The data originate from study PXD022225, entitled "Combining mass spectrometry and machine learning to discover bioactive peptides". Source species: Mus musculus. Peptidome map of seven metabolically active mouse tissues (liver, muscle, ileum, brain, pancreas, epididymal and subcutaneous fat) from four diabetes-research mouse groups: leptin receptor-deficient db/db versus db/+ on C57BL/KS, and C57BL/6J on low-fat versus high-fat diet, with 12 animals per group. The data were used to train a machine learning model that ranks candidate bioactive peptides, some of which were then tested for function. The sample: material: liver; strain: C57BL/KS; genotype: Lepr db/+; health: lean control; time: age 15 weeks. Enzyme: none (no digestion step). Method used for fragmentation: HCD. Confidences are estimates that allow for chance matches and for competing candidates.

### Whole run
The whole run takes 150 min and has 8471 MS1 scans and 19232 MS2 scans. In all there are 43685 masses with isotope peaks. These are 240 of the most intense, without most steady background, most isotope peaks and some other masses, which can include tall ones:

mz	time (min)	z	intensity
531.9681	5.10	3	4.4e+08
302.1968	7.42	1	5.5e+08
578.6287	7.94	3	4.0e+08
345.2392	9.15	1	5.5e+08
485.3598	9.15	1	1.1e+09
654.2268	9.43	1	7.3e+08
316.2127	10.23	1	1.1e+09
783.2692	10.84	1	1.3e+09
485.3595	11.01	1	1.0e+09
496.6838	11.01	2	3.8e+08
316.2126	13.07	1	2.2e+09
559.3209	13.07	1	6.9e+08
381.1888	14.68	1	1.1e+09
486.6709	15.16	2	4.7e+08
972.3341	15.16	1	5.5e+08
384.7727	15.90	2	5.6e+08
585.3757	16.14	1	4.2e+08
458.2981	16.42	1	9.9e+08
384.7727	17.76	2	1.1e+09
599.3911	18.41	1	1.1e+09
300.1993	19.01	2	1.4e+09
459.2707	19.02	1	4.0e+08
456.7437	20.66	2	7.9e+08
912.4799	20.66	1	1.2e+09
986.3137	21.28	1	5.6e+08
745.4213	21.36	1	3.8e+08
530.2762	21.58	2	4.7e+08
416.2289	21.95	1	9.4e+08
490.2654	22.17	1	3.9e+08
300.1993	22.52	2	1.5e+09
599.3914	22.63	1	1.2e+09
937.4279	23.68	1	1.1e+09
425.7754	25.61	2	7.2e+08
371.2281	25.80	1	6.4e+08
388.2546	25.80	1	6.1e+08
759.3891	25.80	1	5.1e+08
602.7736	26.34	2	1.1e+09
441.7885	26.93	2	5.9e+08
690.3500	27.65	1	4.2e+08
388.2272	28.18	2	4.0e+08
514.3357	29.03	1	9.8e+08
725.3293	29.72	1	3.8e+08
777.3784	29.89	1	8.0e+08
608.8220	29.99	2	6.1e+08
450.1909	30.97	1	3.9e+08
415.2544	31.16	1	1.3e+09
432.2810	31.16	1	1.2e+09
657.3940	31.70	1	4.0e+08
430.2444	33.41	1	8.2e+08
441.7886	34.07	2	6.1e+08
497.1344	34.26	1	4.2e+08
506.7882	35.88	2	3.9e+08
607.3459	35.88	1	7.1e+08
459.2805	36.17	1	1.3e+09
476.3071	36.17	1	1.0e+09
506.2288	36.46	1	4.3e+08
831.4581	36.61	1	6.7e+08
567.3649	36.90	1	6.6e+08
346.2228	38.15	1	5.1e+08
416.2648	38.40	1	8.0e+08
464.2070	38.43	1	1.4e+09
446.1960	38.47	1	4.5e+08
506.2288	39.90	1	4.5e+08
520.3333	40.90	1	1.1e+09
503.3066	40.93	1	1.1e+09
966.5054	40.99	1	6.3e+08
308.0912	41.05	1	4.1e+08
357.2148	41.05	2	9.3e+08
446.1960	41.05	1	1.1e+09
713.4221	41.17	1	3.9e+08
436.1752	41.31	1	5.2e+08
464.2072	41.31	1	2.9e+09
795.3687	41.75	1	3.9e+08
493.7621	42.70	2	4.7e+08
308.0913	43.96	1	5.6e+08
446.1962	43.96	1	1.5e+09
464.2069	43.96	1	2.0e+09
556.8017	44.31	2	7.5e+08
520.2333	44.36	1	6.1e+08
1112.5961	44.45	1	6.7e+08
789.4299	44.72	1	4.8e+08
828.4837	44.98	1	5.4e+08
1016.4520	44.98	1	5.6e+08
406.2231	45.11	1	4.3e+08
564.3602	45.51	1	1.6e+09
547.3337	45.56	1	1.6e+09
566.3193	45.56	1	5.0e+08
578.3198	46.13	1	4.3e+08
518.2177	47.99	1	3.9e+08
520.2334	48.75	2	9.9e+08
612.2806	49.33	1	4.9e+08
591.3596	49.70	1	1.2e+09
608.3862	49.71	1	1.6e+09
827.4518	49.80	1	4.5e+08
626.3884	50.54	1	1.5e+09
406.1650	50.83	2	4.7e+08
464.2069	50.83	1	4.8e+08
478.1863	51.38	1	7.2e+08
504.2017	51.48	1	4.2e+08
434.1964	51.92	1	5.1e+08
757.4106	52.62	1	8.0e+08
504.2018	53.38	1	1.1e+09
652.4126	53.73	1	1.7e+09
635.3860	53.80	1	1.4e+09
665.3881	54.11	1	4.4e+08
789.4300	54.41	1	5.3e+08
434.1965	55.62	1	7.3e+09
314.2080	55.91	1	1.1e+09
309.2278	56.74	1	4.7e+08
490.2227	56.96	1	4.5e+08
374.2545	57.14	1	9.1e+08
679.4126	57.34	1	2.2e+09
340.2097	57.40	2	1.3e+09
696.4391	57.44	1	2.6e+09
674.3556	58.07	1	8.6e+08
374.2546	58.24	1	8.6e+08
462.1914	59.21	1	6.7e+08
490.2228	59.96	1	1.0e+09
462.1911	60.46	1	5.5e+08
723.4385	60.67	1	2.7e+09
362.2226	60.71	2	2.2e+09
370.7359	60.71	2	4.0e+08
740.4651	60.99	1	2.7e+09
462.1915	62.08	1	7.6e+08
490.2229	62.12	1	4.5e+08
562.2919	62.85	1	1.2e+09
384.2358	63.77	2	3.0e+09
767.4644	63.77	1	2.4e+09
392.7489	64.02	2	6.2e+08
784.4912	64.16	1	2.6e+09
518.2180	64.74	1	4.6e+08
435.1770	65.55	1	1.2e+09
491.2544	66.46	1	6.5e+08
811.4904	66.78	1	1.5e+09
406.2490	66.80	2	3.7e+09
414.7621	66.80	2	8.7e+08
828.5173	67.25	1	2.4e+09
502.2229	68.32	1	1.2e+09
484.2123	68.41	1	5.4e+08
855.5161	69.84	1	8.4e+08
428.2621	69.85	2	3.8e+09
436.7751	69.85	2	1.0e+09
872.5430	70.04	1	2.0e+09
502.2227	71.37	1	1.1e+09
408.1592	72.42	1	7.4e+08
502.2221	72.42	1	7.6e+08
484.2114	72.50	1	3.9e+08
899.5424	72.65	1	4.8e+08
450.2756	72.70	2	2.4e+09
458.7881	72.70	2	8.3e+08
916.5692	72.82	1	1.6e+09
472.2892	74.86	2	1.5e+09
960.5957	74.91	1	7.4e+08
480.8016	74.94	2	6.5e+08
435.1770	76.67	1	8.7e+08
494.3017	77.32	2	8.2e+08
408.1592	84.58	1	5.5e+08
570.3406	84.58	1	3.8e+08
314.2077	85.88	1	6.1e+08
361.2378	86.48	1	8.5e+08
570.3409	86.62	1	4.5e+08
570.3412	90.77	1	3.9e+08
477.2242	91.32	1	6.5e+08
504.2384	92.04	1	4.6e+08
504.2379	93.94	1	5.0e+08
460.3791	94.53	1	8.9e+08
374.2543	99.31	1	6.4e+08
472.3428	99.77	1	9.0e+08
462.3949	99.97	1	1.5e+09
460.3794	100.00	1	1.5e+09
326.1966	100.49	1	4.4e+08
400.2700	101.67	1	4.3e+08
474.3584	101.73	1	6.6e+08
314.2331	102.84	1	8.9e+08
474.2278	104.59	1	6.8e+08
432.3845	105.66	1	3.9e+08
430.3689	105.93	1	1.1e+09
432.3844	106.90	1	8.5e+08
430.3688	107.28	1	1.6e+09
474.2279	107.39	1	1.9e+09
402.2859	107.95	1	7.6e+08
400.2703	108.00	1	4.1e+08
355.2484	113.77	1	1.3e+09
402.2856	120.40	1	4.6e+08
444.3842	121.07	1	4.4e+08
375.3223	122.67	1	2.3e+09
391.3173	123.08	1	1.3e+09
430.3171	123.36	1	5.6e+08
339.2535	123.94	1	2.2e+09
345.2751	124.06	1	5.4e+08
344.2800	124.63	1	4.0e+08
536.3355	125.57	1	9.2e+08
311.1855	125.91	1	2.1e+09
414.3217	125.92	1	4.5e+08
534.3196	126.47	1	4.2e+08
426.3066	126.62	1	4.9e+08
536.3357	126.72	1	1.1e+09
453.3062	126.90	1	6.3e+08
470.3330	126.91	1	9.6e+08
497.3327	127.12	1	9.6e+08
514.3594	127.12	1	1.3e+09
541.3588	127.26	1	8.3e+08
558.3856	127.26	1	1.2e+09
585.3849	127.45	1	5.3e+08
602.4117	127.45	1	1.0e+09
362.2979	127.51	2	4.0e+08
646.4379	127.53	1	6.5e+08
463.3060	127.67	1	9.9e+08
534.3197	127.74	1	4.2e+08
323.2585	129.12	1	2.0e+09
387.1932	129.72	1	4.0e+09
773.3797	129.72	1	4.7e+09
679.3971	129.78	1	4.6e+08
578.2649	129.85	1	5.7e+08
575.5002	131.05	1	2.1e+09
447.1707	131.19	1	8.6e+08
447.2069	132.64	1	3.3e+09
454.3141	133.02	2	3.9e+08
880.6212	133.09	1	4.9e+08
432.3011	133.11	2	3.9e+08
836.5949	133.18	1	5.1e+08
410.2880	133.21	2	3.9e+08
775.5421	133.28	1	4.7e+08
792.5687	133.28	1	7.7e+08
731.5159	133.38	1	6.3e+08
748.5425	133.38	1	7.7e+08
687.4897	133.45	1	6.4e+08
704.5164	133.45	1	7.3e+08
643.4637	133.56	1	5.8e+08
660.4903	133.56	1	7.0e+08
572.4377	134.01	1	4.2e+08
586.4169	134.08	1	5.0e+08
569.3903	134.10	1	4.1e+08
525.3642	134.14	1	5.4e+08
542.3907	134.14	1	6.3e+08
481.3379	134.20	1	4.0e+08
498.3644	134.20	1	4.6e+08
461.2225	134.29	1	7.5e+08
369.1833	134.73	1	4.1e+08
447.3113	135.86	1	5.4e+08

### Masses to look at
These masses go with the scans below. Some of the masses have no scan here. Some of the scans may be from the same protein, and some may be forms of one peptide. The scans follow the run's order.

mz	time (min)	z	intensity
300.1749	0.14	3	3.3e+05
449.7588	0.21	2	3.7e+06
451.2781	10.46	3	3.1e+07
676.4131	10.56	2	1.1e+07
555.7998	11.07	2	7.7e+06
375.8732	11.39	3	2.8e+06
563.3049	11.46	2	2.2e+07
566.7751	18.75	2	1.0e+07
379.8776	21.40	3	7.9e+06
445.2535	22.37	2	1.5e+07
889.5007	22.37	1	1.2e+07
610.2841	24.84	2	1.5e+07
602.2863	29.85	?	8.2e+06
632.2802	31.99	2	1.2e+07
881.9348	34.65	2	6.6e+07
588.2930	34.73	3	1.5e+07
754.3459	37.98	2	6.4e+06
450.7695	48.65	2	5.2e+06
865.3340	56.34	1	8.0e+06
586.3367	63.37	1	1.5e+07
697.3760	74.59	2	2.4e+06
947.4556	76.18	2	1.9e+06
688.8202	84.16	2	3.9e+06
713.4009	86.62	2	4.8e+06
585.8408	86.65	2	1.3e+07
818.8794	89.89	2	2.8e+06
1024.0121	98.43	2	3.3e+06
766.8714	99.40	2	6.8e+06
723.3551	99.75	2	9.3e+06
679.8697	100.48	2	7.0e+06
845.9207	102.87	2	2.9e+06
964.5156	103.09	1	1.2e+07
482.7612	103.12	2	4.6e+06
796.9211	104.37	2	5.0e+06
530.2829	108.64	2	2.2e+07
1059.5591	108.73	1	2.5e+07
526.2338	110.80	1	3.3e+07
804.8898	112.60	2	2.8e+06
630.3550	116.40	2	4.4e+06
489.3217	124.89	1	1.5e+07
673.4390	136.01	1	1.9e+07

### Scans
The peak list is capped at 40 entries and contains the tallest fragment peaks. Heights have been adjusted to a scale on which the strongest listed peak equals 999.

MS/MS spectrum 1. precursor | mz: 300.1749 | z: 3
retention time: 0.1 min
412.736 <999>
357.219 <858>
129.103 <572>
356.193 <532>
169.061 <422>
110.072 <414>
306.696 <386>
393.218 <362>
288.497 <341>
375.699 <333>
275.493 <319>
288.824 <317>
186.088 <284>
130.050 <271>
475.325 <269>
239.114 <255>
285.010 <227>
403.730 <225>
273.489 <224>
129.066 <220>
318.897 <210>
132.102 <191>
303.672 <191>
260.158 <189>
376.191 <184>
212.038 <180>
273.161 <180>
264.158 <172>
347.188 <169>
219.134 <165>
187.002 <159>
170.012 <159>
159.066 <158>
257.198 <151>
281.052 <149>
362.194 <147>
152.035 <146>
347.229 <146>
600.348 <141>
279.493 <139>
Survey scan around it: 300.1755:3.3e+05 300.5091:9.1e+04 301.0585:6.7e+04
Peptide: GQTHKKSL
P(correct): 99%
Marked peaks:
110.07 → imm(H)
132.10 → y1
169.06 → b2-NH3
186.09 → b2
219.13 → y2
239.11 → int(TH)
257.20 → int(KK)
306.70 → y5 2+
347.23 → y3
357.22 → y6 2+
375.70 → b7-NH3 2+
412.74 → y7-NH3 2+
475.33 → y4

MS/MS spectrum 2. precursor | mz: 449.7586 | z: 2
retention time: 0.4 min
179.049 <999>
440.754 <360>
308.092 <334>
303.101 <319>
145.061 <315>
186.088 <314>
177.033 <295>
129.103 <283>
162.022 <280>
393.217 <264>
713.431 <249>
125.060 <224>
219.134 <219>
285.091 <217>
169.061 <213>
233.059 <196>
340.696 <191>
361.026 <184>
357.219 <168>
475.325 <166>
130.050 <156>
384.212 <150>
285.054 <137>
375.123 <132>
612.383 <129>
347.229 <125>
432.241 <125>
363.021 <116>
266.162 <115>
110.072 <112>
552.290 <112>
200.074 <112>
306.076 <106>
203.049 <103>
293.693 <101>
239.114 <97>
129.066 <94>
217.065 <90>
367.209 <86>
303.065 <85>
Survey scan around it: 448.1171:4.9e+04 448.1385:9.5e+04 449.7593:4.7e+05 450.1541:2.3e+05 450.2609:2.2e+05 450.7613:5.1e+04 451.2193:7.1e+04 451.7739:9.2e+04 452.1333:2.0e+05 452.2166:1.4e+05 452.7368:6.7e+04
Same neutral mass as scan 1, in a different charge state and at about the same time. Shared peaks include that scan's b2, y2, y3, y4 and y6 2+.
Peptide: GQTHKKSL
P(correct): 99%
Marked peaks:
110.07 → imm(H)
169.06 → b2-NH3
186.09 → b2
219.13 → y2
340.70 → b6 2+
347.23 → y3
357.22 → y6 2+
367.21 → int(THK)
384.21 → b7 2+
440.75 → precursor-H2O 2+
475.33 → y4
552.29 → b5
612.38 → y5
713.43 → y6

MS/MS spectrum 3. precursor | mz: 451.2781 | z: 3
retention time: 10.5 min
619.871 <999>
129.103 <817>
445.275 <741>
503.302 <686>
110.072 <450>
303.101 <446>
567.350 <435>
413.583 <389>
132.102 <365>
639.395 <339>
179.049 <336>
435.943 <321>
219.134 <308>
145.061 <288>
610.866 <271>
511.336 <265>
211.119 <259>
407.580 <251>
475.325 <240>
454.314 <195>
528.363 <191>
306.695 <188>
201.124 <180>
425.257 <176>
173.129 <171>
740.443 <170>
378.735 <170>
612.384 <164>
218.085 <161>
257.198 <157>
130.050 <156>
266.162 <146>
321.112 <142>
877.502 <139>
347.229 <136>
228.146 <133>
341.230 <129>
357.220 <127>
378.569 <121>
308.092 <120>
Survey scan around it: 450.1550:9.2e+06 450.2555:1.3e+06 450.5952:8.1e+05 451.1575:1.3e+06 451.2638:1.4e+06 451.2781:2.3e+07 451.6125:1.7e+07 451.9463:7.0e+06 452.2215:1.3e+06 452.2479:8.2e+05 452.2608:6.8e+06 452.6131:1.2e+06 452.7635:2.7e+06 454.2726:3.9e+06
Compared with scan 1, this peptide measures about 453.31 Da heavier. Recurring here: that scan's y1, y2, y3, y4, y5 2+ and y6 2+. Moved by the same mass: scan 1's b2 to 639.40 (b6 here).
Peptide: ARILGQTHKKSL
P(correct): 99%
Marked peaks:
110.07 → imm(H)
132.10 → y1
201.12 → y2-H2O
211.12 → b2-NH3
219.13 → y2
228.15 → b2
257.20 → int(KK)
266.16 → int(HK)
306.70 → y5 2+
341.23 → b3
347.23 → y3
357.22 → y6 2+
445.28 → precursor-H2O 3+
454.31 → b4
475.33 → y4
503.30 → b9 2+
511.34 → b5
567.35 → b10 2+
610.87 → b11 2+
612.38 → y5
639.40 → b6
740.44 → b7
877.50 → b8

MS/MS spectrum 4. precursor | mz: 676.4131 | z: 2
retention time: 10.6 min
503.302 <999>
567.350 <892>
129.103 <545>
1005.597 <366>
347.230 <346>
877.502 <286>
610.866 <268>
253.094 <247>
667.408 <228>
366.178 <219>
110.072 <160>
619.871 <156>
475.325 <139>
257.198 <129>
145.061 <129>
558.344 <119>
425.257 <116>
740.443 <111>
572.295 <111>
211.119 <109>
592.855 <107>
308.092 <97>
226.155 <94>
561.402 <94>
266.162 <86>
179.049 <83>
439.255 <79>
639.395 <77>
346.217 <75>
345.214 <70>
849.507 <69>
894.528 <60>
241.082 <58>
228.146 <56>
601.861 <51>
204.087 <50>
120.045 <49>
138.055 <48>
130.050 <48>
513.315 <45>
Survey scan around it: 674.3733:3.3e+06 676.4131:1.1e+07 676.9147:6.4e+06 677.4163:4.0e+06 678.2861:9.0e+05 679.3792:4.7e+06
The same neutral mass as scan 3, at another charge and at about the same time. The peaks in common include that scan's b6, b7, b8, b9 2+, b10 2+, b11 2+, y3 and y4.
Peptide: ARILGQTHKKSL
P(correct): 99%
Marked peaks:
110.07 → imm(H)
211.12 → b2-NH3
228.15 → b2
257.20 → int(KK)
266.16 → int(HK)
347.23 → y3
439.26 → b8 2+
475.33 → y4
503.30 → b9 2+
558.34 → b10-H2O 2+
567.35 → b10 2+
601.86 → b11-H2O 2+
610.87 → b11 2+
639.40 → b6
667.41 → precursor-H2O 2+
740.44 → b7
849.51 → a8
877.50 → b8
1005.60 → b9

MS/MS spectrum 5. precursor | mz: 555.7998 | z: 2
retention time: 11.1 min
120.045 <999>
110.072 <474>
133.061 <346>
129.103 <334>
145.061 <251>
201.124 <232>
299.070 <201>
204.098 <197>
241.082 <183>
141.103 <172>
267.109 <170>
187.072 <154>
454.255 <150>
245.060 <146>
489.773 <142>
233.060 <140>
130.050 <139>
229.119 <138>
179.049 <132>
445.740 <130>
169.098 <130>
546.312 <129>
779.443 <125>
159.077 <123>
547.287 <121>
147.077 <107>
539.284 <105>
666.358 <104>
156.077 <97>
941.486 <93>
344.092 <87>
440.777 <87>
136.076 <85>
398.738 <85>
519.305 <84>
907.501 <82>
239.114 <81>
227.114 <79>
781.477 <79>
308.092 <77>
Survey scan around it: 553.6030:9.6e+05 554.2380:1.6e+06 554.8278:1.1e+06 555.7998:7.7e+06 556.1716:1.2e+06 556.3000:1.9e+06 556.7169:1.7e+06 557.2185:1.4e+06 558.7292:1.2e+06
Peptide: TGIKHELQAN
P(correct): 99%
Marked peaks:
110.07 → imm(H)
133.06 → y1
159.08 → b2
187.07 → y2-NH3
204.10 → y2
445.74 → b8-NH3 2+
454.26 → b8 2+
489.77 → b9 2+
519.31 → b5-H2O
547.29 → precursor-NH3 2+
666.36 → b6
779.44 → b7
907.50 → b8

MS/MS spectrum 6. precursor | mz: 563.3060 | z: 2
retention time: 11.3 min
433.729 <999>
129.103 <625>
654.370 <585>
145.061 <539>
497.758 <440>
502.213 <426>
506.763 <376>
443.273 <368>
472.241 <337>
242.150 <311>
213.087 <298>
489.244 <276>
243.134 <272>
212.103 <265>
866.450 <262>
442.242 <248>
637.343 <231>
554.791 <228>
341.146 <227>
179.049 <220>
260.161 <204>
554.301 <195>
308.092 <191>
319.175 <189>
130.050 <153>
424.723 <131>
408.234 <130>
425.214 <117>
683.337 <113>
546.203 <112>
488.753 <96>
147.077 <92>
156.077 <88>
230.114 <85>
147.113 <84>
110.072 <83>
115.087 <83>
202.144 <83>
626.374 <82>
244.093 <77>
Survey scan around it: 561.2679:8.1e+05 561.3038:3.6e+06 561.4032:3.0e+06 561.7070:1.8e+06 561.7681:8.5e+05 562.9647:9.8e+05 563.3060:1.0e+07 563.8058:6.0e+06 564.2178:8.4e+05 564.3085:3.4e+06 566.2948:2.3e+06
Peptide: RTGKPNPDQL
P(correct): 90%
Marked peaks:
212.10 → int(PN)
213.09 → int(PD)
242.15 → y2-H2O
243.13 → y2-NH3
244.09 → int(DQ)
260.16 → y2
319.18 → b6-NH3 2+
341.15 → int(PDQ)
424.72 → b8-H2O 2+
425.21 → b8-NH3 2+
433.73 → b8 2+
443.27 → b4
472.24 → y4
488.75 → b9-H2O 2+
489.24 → b9-NH3 2+
497.76 → b9 2+
554.30 → precursor-H2O 2+
554.79 → precursor-NH3 2+
626.37 → a6
637.34 → b6-NH3
654.37 → b6
683.34 → y6
866.45 → b8

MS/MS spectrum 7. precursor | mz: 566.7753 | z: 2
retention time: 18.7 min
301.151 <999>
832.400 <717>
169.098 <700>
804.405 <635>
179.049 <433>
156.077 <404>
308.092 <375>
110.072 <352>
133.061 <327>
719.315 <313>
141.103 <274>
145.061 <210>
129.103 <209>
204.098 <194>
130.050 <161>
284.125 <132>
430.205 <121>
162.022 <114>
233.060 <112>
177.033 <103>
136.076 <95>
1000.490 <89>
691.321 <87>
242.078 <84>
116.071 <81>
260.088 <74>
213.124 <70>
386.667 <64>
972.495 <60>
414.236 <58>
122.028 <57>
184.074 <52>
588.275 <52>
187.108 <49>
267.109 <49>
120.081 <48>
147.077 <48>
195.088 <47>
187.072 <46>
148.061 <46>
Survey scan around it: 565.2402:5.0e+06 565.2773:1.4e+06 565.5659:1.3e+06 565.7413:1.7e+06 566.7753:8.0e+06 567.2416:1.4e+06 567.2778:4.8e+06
Peptide: RTGDTGMLPAN
P(correct): 99%
Marked peaks:
133.06 → y1
187.07 → y2-NH3
204.10 → y2
284.13 → y3-NH3
301.15 → y3
414.24 → y4
430.21 → b4
588.28 → b6
691.32 → a7
719.32 → b7
804.41 → a8
832.40 → b8
972.50 → a10
1000.49 → b10

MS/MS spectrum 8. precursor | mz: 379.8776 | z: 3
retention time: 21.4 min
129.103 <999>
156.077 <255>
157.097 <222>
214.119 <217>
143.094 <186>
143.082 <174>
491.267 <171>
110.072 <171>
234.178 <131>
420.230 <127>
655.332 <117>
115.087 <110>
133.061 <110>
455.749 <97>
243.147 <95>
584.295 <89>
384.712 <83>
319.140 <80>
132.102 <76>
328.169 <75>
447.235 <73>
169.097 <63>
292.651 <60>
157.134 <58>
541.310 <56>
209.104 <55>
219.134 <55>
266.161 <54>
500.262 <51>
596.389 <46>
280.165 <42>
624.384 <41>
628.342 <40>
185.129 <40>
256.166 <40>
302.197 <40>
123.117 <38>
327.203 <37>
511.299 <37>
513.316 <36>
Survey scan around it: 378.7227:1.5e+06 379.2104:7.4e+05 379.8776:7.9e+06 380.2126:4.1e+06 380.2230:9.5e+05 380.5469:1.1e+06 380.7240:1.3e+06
Peptide: GVAAALAHKYH
P(correct): 99%
Marked peaks:
110.07 → imm(H)
115.09 → int(AA-CO)
129.10 → a2
143.08 → int(AA)
156.08 → y1
157.10 → b2
157.13 → int(AL-CO)
185.13 → int(AL)
209.10 → int(AH)
214.12 → int(AAA)
256.17 → int(AAL)
266.16 → int(HK)
292.65 → y4 2+
319.14 → y2
327.20 → int(AAAL)
328.17 → y5 2+
384.71 → y6 2+
420.23 → y7 2+
447.24 → y3
455.75 → y8 2+
491.27 → y9 2+
500.26 → int(AHKY)
584.30 → y4
655.33 → y5

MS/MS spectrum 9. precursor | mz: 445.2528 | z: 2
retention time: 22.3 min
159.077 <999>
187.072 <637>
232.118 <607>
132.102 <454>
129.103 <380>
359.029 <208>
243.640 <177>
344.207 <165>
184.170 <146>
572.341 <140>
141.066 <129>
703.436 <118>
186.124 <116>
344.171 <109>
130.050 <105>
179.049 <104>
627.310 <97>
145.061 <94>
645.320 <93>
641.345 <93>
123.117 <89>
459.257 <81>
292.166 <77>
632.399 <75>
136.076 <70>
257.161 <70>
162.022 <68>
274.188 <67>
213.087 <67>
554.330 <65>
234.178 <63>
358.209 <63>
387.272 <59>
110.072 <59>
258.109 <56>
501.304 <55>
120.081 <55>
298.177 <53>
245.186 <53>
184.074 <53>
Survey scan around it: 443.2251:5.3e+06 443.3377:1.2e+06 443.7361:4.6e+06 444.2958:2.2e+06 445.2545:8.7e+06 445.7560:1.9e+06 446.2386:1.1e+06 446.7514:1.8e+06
Peptide: DAAGKTTIL
P(correct): 98%
Marked peaks:
132.10 → y1
159.08 → a2
186.12 → int(GK)
187.07 → b2
245.19 → y2
257.16 → int(AGK)
258.11 → b3
358.21 → int(AGKT)
627.31 → b7-H2O
632.40 → y6
645.32 → b7
703.44 → y7

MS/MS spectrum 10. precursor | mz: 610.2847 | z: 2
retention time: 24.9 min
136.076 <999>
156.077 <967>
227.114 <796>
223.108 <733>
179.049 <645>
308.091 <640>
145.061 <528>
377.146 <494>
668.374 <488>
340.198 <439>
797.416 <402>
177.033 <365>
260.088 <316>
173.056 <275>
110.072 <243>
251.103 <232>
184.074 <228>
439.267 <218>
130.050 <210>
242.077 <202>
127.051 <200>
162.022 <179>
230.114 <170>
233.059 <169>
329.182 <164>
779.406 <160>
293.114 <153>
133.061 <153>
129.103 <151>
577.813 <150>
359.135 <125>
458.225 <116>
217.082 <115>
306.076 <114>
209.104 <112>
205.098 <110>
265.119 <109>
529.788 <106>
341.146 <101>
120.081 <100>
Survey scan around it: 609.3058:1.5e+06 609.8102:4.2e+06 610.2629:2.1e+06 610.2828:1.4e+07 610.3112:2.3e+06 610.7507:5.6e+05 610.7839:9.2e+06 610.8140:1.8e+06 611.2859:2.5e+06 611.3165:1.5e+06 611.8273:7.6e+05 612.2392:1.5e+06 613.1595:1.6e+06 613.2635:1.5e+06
Peptide: GDSYETQVIAH
P(correct): 99%
Marked peaks:
110.07 → imm(H)
136.08 → imm(Y)
145.06 → a2
156.08 → y1
173.06 → b2
209.10 → y2-H2O
223.11 → int(SY-CO)
227.11 → y2
230.11 → int(TQ)
242.08 → b3-H2O
251.10 → int(SY)
260.09 → b3
265.12 → int(YE-CO)
293.11 → int(YE)
329.18 → int(TQV)
340.20 → y3
439.27 → y4
458.23 → int(ETQV)
668.37 → y6
779.41 → y7-H2O
797.42 → y7

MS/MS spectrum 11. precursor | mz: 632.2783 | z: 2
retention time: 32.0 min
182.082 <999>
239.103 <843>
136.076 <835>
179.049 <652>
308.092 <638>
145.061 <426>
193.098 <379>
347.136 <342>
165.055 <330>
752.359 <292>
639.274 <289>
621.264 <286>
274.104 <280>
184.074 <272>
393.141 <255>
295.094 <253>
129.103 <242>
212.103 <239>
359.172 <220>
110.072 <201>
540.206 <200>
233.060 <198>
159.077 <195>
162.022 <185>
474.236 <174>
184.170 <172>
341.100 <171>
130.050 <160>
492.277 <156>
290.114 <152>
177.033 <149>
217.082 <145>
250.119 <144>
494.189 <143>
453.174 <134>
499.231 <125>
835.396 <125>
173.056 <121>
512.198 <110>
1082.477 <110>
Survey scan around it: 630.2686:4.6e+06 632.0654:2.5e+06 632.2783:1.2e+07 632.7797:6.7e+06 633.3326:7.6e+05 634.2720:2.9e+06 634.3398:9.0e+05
Peptide: GEEHSVLTGDGY
P(correct): 99%
Marked peaks:
110.07 → imm(H)
136.08 → imm(Y)
145.06 → int(GD-CO)
159.08 → a2
173.06 → int(GD)
182.08 → y1
239.10 → y2
274.10 → int(TGD)
393.14 → y4-H2O
453.17 → b4
494.19 → y5-H2O
512.20 → y5
540.21 → b5
621.26 → b6-H2O
639.27 → b6
752.36 → b7
835.40 → b8-H2O
1082.48 → b11

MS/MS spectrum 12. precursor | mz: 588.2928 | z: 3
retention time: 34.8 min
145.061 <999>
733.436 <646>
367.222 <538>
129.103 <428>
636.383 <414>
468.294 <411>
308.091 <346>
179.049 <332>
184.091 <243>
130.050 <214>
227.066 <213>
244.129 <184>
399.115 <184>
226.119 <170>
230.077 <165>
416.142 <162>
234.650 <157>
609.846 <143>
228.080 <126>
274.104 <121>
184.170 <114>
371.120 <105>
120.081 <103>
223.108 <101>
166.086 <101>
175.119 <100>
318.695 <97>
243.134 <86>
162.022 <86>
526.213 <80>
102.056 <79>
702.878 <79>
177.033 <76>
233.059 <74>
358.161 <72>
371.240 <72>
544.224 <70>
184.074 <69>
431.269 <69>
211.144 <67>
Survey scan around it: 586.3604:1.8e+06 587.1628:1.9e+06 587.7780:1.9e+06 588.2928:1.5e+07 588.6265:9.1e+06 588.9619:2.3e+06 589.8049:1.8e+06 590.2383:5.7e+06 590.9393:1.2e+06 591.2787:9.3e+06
Peptide: [Acetyl]-SDNGELEDKPPAPPVR
P(correct): 99%
Marked peaks:
102.06 → a1
130.05 → b1
175.12 → y1
227.07 → b2-H2O
230.08 → int(DN)
234.65 → y4 2+
243.13 → int(EL)
244.13 → int(DK)
318.70 → y6 2+
358.16 → int(LED)
367.22 → y7 2+
371.24 → y3
399.12 → b4-NH3
416.14 → b4
431.27 → y8 2+
468.29 → y4
609.85 → y11 2+
636.38 → y6
702.88 → y13 2+
733.44 → y7

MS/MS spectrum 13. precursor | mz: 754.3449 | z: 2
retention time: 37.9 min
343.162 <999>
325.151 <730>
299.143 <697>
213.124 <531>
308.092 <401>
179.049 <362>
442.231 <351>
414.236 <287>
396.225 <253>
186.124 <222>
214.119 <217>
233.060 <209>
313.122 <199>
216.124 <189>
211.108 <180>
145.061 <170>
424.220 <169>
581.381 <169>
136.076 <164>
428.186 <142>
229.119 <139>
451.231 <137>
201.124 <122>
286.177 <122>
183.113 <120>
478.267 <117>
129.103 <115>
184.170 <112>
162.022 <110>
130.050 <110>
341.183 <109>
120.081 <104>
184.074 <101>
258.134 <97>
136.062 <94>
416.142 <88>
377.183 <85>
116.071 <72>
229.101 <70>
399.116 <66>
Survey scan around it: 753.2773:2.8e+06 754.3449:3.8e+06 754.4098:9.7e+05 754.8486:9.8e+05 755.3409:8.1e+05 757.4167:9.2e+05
Relative to scan 12, the neutral mass is about 255.18 Da lighter. Shared peaks include that scan's b1 and b4. Moved by the same mass: scan 12's y7 to 478.27 (y5 here).
Peptide: [Acetyl]-SDNGELEDKPPAPP
P(correct): 90%
Marked peaks:
116.07 → y1
130.05 → b1
213.12 → y2
399.12 → b4-NH3
416.14 → b4
478.27 → y5

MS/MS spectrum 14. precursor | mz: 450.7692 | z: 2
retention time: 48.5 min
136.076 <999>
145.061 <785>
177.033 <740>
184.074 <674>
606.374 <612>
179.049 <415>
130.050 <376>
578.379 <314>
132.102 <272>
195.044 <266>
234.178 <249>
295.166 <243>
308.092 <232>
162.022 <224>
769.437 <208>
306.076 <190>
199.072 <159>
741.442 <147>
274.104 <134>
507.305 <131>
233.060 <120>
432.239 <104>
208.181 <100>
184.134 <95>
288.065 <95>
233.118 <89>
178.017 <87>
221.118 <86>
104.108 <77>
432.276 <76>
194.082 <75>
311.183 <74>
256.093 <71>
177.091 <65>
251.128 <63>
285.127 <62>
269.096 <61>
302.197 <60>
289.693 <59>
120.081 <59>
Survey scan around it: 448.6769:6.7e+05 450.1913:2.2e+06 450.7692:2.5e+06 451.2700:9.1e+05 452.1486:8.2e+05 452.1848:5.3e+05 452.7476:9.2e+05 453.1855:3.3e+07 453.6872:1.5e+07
Peptide: GPRPVVYL
P(correct): 95%
Marked peaks:
132.10 → y1
136.08 → imm(Y)
295.17 → y2
311.18 → b3
507.31 → b5
578.38 → a6
606.37 → b6
741.44 → a7
769.44 → b7

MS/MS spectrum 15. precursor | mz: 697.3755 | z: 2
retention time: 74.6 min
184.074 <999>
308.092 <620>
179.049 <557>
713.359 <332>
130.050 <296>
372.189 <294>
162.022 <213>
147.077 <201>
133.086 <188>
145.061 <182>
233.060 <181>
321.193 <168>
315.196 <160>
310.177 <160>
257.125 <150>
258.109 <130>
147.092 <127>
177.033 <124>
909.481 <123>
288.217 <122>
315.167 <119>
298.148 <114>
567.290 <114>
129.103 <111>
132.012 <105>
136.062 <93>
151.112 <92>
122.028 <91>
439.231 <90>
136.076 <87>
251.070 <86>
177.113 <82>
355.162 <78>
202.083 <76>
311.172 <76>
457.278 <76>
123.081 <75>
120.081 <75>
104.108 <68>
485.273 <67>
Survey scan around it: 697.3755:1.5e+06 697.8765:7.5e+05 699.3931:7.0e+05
Peptide: NSLGIPVPAAAGAQQ
P(correct): 90%
Marked peaks:
130.05 → y1-NH3
147.08 → y1
184.07 → b2-H2O
202.08 → b2
257.13 → y2-H2O
258.11 → y2-NH3
311.17 → int(PAAA)
315.17 → b3
355.16 → b4-NH3
372.19 → b4
439.23 → int(PAAAGA)
457.28 → a5
485.27 → b5
713.36 → y8
909.48 → y10

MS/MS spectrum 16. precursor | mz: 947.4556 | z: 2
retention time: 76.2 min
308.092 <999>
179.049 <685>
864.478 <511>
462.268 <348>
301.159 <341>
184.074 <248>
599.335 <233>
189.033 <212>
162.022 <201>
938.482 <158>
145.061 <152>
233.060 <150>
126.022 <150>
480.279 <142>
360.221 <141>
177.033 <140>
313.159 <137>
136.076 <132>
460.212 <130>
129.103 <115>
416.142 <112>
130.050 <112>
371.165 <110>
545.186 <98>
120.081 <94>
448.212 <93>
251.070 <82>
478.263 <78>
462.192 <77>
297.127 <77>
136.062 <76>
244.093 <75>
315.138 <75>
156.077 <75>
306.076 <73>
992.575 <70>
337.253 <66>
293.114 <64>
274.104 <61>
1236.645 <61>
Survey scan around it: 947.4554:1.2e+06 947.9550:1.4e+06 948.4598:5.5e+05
Against scan 12, the neutral mass is about 131.04 Da heavier. Shared peaks include scan 12's b1 and b4. Moved by the same mass: scan 12's y4 to 599.34 (y5 here), y7 to 864.48 (y8 here).
Peptide: [Acetyl]-SDNGELEDKPPAPPVRM
P(correct): 90%
Marked peaks:
130.05 → b1
416.14 → b4
545.19 → b5
599.34 → y5
864.48 → y8
992.58 → y9
1236.65 → y11

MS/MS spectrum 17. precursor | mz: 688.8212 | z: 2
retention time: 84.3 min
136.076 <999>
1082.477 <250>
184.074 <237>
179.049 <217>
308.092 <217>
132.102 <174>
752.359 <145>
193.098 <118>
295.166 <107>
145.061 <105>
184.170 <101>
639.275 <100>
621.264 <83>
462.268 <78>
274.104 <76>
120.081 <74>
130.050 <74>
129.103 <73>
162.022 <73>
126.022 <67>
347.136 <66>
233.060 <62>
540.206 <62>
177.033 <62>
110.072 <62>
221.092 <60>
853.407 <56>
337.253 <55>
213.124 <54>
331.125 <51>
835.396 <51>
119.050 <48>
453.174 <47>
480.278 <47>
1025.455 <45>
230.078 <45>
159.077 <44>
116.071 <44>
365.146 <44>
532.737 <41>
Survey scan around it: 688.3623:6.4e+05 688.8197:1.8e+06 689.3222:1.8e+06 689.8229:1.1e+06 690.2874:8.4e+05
Against scan 11, the neutral mass is about 113.09 Da heavier. Shared peaks include scan 11's b4, b5, b6, b7 and b11. Shifted by that mass: scan 11's y1 to 295.17 (y2 here).
Peptide: GEEHSVLTGDGYI
P(correct): 99%
Marked peaks:
110.07 → imm(H)
132.10 → y1
136.08 → imm(Y)
159.08 → a2
193.10 → int(GY-CO)
221.09 → int(GY)
230.08 → int(GDG)
274.10 → int(TGD)
295.17 → y2
331.13 → int(TGDG)
453.17 → b4
532.74 → b11-H2O 2+
540.21 → b5
621.26 → b6-H2O
639.28 → b6
752.36 → b7
835.40 → b8-H2O
853.41 → b8
1025.46 → b10
1082.48 → b11

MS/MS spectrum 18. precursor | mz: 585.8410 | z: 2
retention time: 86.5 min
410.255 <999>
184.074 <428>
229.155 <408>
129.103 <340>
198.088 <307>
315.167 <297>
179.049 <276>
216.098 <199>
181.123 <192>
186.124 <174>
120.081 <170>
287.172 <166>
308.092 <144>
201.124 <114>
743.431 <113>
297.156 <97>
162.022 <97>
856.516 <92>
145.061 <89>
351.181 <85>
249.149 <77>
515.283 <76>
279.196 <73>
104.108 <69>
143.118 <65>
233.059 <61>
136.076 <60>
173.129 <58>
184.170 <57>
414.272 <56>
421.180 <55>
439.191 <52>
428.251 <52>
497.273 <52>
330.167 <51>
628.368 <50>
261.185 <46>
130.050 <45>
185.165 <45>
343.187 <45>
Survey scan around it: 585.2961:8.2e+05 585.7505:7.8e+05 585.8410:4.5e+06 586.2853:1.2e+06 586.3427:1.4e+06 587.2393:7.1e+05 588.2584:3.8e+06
Peptide: GSAVISLEGKPL
P(correct): 99%
Marked peaks:
145.06 → b2
198.09 → b3-H2O
216.10 → b3
229.16 → y2
287.17 → a4
297.16 → b4-H2O
315.17 → b4
330.17 → int(SLE)
414.27 → y4
428.25 → b5
497.27 → b6-H2O
515.28 → b6
628.37 → b7
743.43 → y7
856.52 → y8

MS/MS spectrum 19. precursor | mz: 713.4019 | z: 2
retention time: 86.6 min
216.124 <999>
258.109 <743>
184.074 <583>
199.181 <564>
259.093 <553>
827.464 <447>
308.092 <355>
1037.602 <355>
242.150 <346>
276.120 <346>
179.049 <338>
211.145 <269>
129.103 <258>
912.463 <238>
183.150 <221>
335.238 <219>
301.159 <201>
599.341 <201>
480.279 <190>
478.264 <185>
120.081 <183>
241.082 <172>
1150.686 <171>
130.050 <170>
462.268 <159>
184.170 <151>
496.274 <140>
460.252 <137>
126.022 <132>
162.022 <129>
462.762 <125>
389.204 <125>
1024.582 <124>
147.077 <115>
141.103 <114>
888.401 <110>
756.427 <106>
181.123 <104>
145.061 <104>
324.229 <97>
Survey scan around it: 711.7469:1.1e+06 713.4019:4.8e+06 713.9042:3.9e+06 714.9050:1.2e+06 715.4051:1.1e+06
Peptide: KDLGTQLAPIIQE
P(correct): 90%
Marked peaks:
130.05 → y1-H2O
258.11 → y2-H2O
259.09 → y2-NH3
276.12 → y2
324.23 → int(PII)
389.20 → y3
462.76 → b9 2+
599.34 → y5
756.43 → b7
827.46 → b8
1037.60 → b10
1150.69 → b11

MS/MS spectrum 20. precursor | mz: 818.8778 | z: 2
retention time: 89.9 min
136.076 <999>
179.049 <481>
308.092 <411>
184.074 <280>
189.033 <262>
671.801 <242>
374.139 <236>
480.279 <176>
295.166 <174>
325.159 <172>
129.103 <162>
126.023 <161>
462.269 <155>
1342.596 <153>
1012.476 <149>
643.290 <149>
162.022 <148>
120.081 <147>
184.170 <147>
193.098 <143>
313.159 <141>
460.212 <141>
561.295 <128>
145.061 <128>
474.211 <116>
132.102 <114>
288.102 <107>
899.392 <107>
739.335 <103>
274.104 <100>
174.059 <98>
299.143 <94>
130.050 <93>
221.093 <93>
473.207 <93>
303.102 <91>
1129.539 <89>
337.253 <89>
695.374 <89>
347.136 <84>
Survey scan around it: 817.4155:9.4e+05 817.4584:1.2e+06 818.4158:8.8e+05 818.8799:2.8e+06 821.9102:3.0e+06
Compared with scan 17, this peptide measures about 260.11 Da heavier. The peaks in common include that scan's y1 and y2. Moved by the same mass: that scan's b6 to 899.39 (b8 here), b7 to 1012.48 (b9 here), b11 to 1342.60 (b13 here).
Peptide: YPGEEHSVLTGDGYI
P(correct): 90%
Marked peaks:
132.10 → y1
136.08 → imm(Y)
274.10 → int(TGD)
295.17 → y2
643.29 → b12 2+
671.80 → b13 2+
899.39 → b8
1012.48 → b9
1342.60 → b13

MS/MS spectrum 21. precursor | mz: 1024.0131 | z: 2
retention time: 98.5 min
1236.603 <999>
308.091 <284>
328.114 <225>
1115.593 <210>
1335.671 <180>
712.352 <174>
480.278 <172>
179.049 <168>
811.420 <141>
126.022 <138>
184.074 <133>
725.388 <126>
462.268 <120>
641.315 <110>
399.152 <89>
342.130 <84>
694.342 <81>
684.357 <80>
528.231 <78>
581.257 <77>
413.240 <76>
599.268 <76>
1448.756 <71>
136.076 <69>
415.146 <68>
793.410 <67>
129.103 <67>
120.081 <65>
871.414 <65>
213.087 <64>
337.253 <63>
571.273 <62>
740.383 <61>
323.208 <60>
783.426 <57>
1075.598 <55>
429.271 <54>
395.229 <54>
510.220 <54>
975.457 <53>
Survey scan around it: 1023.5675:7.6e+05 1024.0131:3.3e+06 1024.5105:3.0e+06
Peptide: APDDSLLVPAGTSYVWERA
P(correct): 60%
Other candidates: none of these - 40%
Marked peaks:
136.08 → imm(Y)
213.09 → int(PD)
328.11 → int(PDD)
399.15 → b4
415.15 → int(PDDS)
528.23 → int(PDDSL)
571.27 → a6
581.26 → b6-H2O
599.27 → b6
641.32 → int(PDDSLL)
684.36 → a7
694.34 → b7-H2O
712.35 → b7
783.43 → a8
793.41 → b8-H2O
811.42 → b8
1236.60 → y11
1335.67 → y12
1448.76 → y13

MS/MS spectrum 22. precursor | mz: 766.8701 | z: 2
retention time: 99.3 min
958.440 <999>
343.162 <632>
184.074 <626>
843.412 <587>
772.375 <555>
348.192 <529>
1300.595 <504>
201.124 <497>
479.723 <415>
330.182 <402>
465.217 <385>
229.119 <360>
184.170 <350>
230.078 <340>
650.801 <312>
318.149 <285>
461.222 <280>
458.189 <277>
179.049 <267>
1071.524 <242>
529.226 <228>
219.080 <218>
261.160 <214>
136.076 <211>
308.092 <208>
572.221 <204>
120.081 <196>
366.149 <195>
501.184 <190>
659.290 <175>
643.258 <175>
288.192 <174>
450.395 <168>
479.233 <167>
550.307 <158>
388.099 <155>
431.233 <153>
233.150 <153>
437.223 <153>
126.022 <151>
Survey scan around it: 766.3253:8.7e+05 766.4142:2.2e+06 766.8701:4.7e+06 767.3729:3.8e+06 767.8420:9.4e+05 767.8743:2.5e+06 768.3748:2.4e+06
Peptide: SGGRDWLADINDIT
P(correct): 90%
Marked peaks:
184.07 → b3-H2O
233.15 → y2
343.16 → int(DIN)
458.19 → int(DIND)
479.72 → b9 2+
650.80 → b12 2+
659.29 → b6
772.38 → b7
843.41 → b8
958.44 → b9
1071.52 → b10
1300.60 → b12

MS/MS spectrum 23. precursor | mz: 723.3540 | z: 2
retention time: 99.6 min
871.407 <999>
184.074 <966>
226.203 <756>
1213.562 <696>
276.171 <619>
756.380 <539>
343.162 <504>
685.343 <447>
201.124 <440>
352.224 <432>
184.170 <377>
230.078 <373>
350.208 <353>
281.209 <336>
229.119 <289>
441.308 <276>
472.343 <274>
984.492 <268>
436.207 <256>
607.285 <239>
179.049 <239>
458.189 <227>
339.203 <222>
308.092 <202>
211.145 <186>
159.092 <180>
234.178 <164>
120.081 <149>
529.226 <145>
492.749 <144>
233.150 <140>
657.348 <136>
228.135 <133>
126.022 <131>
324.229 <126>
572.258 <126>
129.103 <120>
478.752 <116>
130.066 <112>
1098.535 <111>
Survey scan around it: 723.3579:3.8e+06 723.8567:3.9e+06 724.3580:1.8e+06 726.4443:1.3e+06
Compared with scan 22, the neutral mass is about 87.03 Da lighter. The peaks in common include scan 22's y2. Moved by the same mass, divided by the ion's charge: scan 22's b6 to 572.26 (b5 here), b7 to 685.34 (b6 here), b8 to 756.38 (b7 here), b9 to 871.41 (b8 here), b9 2+ to 436.21 (b8 2+ here).
Peptide: GGRDWLADINDIT
P(correct): 99%
Marked peaks:
159.09 → imm(W)
233.15 → y2
343.16 → int(DIN)
436.21 → b8 2+
458.19 → int(DIND)
492.75 → b9 2+
572.26 → b5
607.29 → b11 2+
657.35 → a6
685.34 → b6
756.38 → b7
871.41 → b8
984.49 → b9
1098.54 → b10
1213.56 → b11

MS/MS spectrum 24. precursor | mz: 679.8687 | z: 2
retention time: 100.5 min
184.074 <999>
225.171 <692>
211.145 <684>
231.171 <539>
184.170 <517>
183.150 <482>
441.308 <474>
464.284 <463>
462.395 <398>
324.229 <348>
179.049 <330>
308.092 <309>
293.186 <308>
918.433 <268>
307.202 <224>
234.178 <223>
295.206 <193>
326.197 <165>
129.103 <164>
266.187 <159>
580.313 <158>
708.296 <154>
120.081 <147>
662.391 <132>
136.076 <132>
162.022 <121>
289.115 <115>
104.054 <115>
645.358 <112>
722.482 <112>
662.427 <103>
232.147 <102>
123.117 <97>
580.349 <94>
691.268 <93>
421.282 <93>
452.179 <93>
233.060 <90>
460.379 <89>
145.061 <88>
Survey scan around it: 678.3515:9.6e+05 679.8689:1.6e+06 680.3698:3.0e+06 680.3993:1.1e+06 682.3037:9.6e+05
Peptide: SSNYGQAPLPLLV
P(correct): 99%
Marked peaks:
136.08 → imm(Y)
231.17 → y2
289.12 → b3
441.31 → y4
452.18 → b4
691.27 → b7-NH3
708.30 → b7
722.48 → y7
918.43 → b9

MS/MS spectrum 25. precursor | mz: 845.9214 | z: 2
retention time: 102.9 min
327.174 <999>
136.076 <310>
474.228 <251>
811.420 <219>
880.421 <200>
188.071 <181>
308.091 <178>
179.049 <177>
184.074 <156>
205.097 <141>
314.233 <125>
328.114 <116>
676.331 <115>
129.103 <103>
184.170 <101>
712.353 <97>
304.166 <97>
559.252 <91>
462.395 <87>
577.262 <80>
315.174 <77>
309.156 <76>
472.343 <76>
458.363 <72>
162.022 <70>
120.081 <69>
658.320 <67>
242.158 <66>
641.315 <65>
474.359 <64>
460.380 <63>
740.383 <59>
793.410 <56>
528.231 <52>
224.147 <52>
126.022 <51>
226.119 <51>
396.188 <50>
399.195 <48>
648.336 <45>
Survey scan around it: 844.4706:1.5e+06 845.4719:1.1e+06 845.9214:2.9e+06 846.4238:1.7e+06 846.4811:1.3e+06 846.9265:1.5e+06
Peptide: APDDSLLVPAGTSYVW
P(correct): 90%
Marked peaks:
136.08 → imm(Y)
205.10 → y1
226.12 → int(PAG)
304.17 → y2
328.11 → int(PDD)
528.23 → int(PDDSL)
577.26 → int(PAGTSY)
641.32 → int(PDDSLL)
712.35 → b7
793.41 → b8-H2O
811.42 → b8
880.42 → y8

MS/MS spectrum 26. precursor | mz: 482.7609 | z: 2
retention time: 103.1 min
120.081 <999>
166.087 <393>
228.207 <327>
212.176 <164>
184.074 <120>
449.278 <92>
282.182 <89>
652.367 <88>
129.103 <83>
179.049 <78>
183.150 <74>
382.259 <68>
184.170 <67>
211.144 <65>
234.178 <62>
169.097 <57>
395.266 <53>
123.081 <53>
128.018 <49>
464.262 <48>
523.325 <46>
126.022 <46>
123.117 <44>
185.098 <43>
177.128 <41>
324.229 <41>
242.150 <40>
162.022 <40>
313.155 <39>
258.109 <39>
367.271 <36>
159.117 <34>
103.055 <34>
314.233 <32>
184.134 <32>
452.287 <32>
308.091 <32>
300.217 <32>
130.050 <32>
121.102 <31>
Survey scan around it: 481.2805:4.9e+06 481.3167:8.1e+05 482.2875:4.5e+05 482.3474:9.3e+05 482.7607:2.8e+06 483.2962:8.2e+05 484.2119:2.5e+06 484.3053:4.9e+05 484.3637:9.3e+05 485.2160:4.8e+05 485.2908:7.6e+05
Peptide: APIIQEFF
P(correct): 95%
Marked peaks:
120.08 → imm(F)
166.09 → y1
169.10 → b2
183.15 → int(PI-CO)
211.14 → int(PI)
242.15 → int(IQ)
258.11 → int(QE)
282.18 → b3
313.16 → y2
324.23 → int(PII)
367.27 → a4
395.27 → b4
452.29 → int(PIIQ)
523.33 → b5
652.37 → b6

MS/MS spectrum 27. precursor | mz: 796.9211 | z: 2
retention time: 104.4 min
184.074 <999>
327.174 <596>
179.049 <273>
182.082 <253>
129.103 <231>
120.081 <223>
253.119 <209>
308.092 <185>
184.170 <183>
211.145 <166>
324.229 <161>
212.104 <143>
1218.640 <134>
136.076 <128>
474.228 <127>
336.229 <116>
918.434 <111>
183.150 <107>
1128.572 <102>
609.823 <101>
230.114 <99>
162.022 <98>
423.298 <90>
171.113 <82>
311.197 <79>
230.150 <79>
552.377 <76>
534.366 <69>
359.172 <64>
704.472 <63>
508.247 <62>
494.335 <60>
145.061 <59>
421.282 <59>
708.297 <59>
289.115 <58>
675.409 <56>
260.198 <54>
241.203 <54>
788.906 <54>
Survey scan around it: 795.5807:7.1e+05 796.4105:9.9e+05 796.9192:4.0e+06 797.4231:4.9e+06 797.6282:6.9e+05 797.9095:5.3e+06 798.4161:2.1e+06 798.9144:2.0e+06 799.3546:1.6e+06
Relative to scan 24, this peptide measures about 234.10 Da heavier. Recurring here: scan 24's b3, b7 and b9. Moved by the same mass: that scan's y4 to 675.41 (y6 here).
Peptide: SSNYGQAPLPLLVAY
P(correct): 90%
Marked peaks:
136.08 → imm(Y)
182.08 → y1
253.12 → y2
289.12 → b3
675.41 → y6
708.30 → b7
918.43 → b9
1128.57 → b11

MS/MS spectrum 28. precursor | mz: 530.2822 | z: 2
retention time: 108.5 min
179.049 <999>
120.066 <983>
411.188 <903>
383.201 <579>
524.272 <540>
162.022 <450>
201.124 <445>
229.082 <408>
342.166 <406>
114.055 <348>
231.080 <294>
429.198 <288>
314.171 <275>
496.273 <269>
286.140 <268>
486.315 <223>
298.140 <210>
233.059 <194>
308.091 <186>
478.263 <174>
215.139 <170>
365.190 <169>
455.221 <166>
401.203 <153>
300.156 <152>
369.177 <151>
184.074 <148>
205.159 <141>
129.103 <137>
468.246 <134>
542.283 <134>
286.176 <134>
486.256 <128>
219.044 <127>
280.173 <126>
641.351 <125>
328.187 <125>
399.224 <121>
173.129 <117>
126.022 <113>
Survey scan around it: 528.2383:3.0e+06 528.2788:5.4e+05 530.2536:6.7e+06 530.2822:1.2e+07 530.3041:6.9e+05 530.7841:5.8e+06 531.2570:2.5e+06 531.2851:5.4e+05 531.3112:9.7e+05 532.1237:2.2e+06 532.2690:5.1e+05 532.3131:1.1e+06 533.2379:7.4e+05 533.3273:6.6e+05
Peptide: [Acetyl]-ADLSLVDALT
P(correct): 98%
Marked peaks:
114.06 → b1
120.07 → y1
173.13 → int(LS-CO)
201.12 → int(LS)
215.14 → y2-H2O
229.08 → b2
286.14 → int(VDA)
286.18 → y3-H2O
300.16 → int(DAL)
314.17 → a3
328.19 → int(LVD)
342.17 → b3
399.22 → int(LVDA)
401.20 → y4-H2O
411.19 → b4-H2O
429.20 → b4
524.27 → b5-H2O
542.28 → b5
641.35 → b6

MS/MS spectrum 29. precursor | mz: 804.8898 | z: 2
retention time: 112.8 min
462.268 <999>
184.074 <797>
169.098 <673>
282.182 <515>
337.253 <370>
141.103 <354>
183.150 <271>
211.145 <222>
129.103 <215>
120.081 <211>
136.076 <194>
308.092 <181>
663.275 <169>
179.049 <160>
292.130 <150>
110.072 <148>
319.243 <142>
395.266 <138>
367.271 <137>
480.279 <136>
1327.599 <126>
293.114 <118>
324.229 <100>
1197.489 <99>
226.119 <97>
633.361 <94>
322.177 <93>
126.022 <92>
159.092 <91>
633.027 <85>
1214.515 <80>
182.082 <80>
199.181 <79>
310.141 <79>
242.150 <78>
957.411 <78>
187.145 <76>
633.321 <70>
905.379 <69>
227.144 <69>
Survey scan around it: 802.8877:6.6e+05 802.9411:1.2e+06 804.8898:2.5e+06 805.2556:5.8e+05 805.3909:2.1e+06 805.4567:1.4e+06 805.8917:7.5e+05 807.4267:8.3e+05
Against scan 26, this peptide measures about 644.26 Da heavier. Shared peaks include that scan's b2, b3 and b4. Shifted by that mass: that scan's y2 to 957.41 (y7 here).
Peptide: APIIQEFFHSEQY
P(correct): 99%
Marked peaks:
110.07 → imm(H)
120.08 → imm(F)
136.08 → imm(Y)
141.10 → a2
169.10 → b2
182.08 → y1
282.18 → b3
292.13 → y2-H2O
293.11 → y2-NH3
310.14 → y2
324.23 → int(PII)
367.27 → a4
395.27 → b4
663.28 → y5
957.41 → y7
1197.49 → y9-NH3
1214.52 → y9
1327.60 → y10

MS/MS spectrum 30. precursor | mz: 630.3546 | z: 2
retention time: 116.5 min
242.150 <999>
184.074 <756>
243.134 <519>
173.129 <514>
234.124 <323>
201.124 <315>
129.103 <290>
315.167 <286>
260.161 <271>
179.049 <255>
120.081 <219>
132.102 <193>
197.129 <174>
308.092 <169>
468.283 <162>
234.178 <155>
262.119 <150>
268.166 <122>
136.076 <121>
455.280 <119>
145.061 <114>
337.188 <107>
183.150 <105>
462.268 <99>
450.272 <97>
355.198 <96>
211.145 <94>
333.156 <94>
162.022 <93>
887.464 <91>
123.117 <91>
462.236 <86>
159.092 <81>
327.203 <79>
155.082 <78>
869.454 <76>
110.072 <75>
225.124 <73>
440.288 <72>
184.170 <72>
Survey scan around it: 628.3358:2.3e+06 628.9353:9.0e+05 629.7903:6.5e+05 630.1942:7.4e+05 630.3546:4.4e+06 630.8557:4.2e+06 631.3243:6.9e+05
Peptide: SLNFASGPLLQL
P(correct): 99%
Marked peaks:
120.08 → imm(F)
132.10 → y1
173.13 → a2
201.12 → b2
242.15 → y2-H2O
243.13 → y2-NH3
260.16 → y2
268.17 → int(GPL)
315.17 → b3
333.16 → int(NFA)
355.20 → int(SGPL)
462.24 → b4
869.45 → b9-H2O
887.46 → b9

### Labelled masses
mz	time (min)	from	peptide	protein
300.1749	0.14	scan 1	GQTHKKSL	G6pc1
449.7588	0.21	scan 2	GQTHKKSL	G6pc1
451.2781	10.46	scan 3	ARILGQTHKKSL	G6pc1
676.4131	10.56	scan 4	ARILGQTHKKSL	G6pc1
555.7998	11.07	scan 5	TGIKHELQAN	Cfl1
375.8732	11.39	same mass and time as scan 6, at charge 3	RTGKPNPDQL	Haao
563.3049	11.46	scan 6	RTGKPNPDQL	Haao
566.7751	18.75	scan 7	RTGDTGMLPAN	Lasp1
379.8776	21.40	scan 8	GVAAALAHKYH	Hbb-bs
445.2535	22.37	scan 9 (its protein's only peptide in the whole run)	DAAGKTTIL	Arf1 (or a close relative) (rests on one peptide)
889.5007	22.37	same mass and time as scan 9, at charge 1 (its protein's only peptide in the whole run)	DAAGKTTIL	Arf1 (or a close relative) (rests on one peptide)
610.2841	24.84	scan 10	GDSYETQVIAH	Haao
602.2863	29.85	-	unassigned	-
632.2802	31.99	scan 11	GEEHSVLTGDGY	Lipa
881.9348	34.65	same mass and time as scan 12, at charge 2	[Acetyl]-SDNGELEDKPPAPPVR	Pak2
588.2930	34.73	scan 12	[Acetyl]-SDNGELEDKPPAPPVR	Pak2
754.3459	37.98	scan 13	[Acetyl]-SDNGELEDKPPAPP	Pak2
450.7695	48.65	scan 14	GPRPVVYL	Lipa
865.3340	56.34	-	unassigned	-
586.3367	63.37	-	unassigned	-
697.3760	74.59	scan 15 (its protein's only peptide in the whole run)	NSLGIPVPAAAGAQQ	Csnk2a1 (rests on one peptide)
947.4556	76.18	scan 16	[Acetyl]-SDNGELEDKPPAPPVRM	Pak2
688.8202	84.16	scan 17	GEEHSVLTGDGYI	Lipa
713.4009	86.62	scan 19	KDLGTQLAPIIQE	Haao
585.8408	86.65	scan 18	GSAVISLEGKPL	Cfl1
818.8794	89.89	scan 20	YPGEEHSVLTGDGYI	Lipa
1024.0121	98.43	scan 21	APDDSLLVPAGTSYVWERA (uncertain)	Haao, if the peptide is right
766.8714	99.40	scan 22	SGGRDWLADINDIT	Lipa
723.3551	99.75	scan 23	GGRDWLADINDIT	Lipa
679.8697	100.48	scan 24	SSNYGQAPLPLLV	Gc
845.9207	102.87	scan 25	APDDSLLVPAGTSYVW	Haao
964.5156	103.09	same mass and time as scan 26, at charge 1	APIIQEFF	Haao
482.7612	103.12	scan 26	APIIQEFF	Haao
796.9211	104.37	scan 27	SSNYGQAPLPLLVAY	Gc
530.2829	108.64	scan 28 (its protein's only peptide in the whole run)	[Acetyl]-ADLSLVDALT	Map4 (rests on one peptide)
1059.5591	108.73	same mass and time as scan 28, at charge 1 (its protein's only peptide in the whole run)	[Acetyl]-ADLSLVDALT	Map4 (rests on one peptide)
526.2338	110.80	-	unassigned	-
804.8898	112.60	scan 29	APIIQEFFHSEQY	Haao
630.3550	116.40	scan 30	SLNFASGPLLQL	Lipa
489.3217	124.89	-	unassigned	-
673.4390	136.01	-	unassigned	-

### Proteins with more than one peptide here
- Scans 1, 2, 3 and 4: 2 peptides of Glucose-6-phosphatase catalytic subunit 1 (G6pc1, P35576). These scans cover residues 346-357 of its 357 residues.
- Scans 5 and 18: 2 peptides of Cofilin-1 (Cfl1, P18760). These scans cover residues 129-138 and 155-166 of its 166 residues.
- Scans 6, 10, 19, 25, 26 and 29: 6 peptides of 3-hydroxyanthranilate 3,4-dioxygenase (Haao, Q78JT3). These scans cover residues 135-164, 204-214 and 249-264 of its 286 residues. Scan 21 may belong here too.
- Scans 11, 14, 17, 20, 22, 23 and 30: 7 peptides of Lysosomal acid lipase/cholesteryl ester hydrolase (Lipa, Q9Z0M5). These scans cover residues 44-58, 75-82, 203-214 and 339-352 of its 397 residues.
- Scans 12, 13 and 16: 3 peptides of Serine/threonine-protein kinase PAK 2 (Pak2, Q8CIN4). These scans cover residues 2-18 of its 524 residues.
- Scans 24 and 27: 2 peptides of Vitamin D-binding protein (Gc, P21614). These scans cover residues 164-178 of its 476 residues.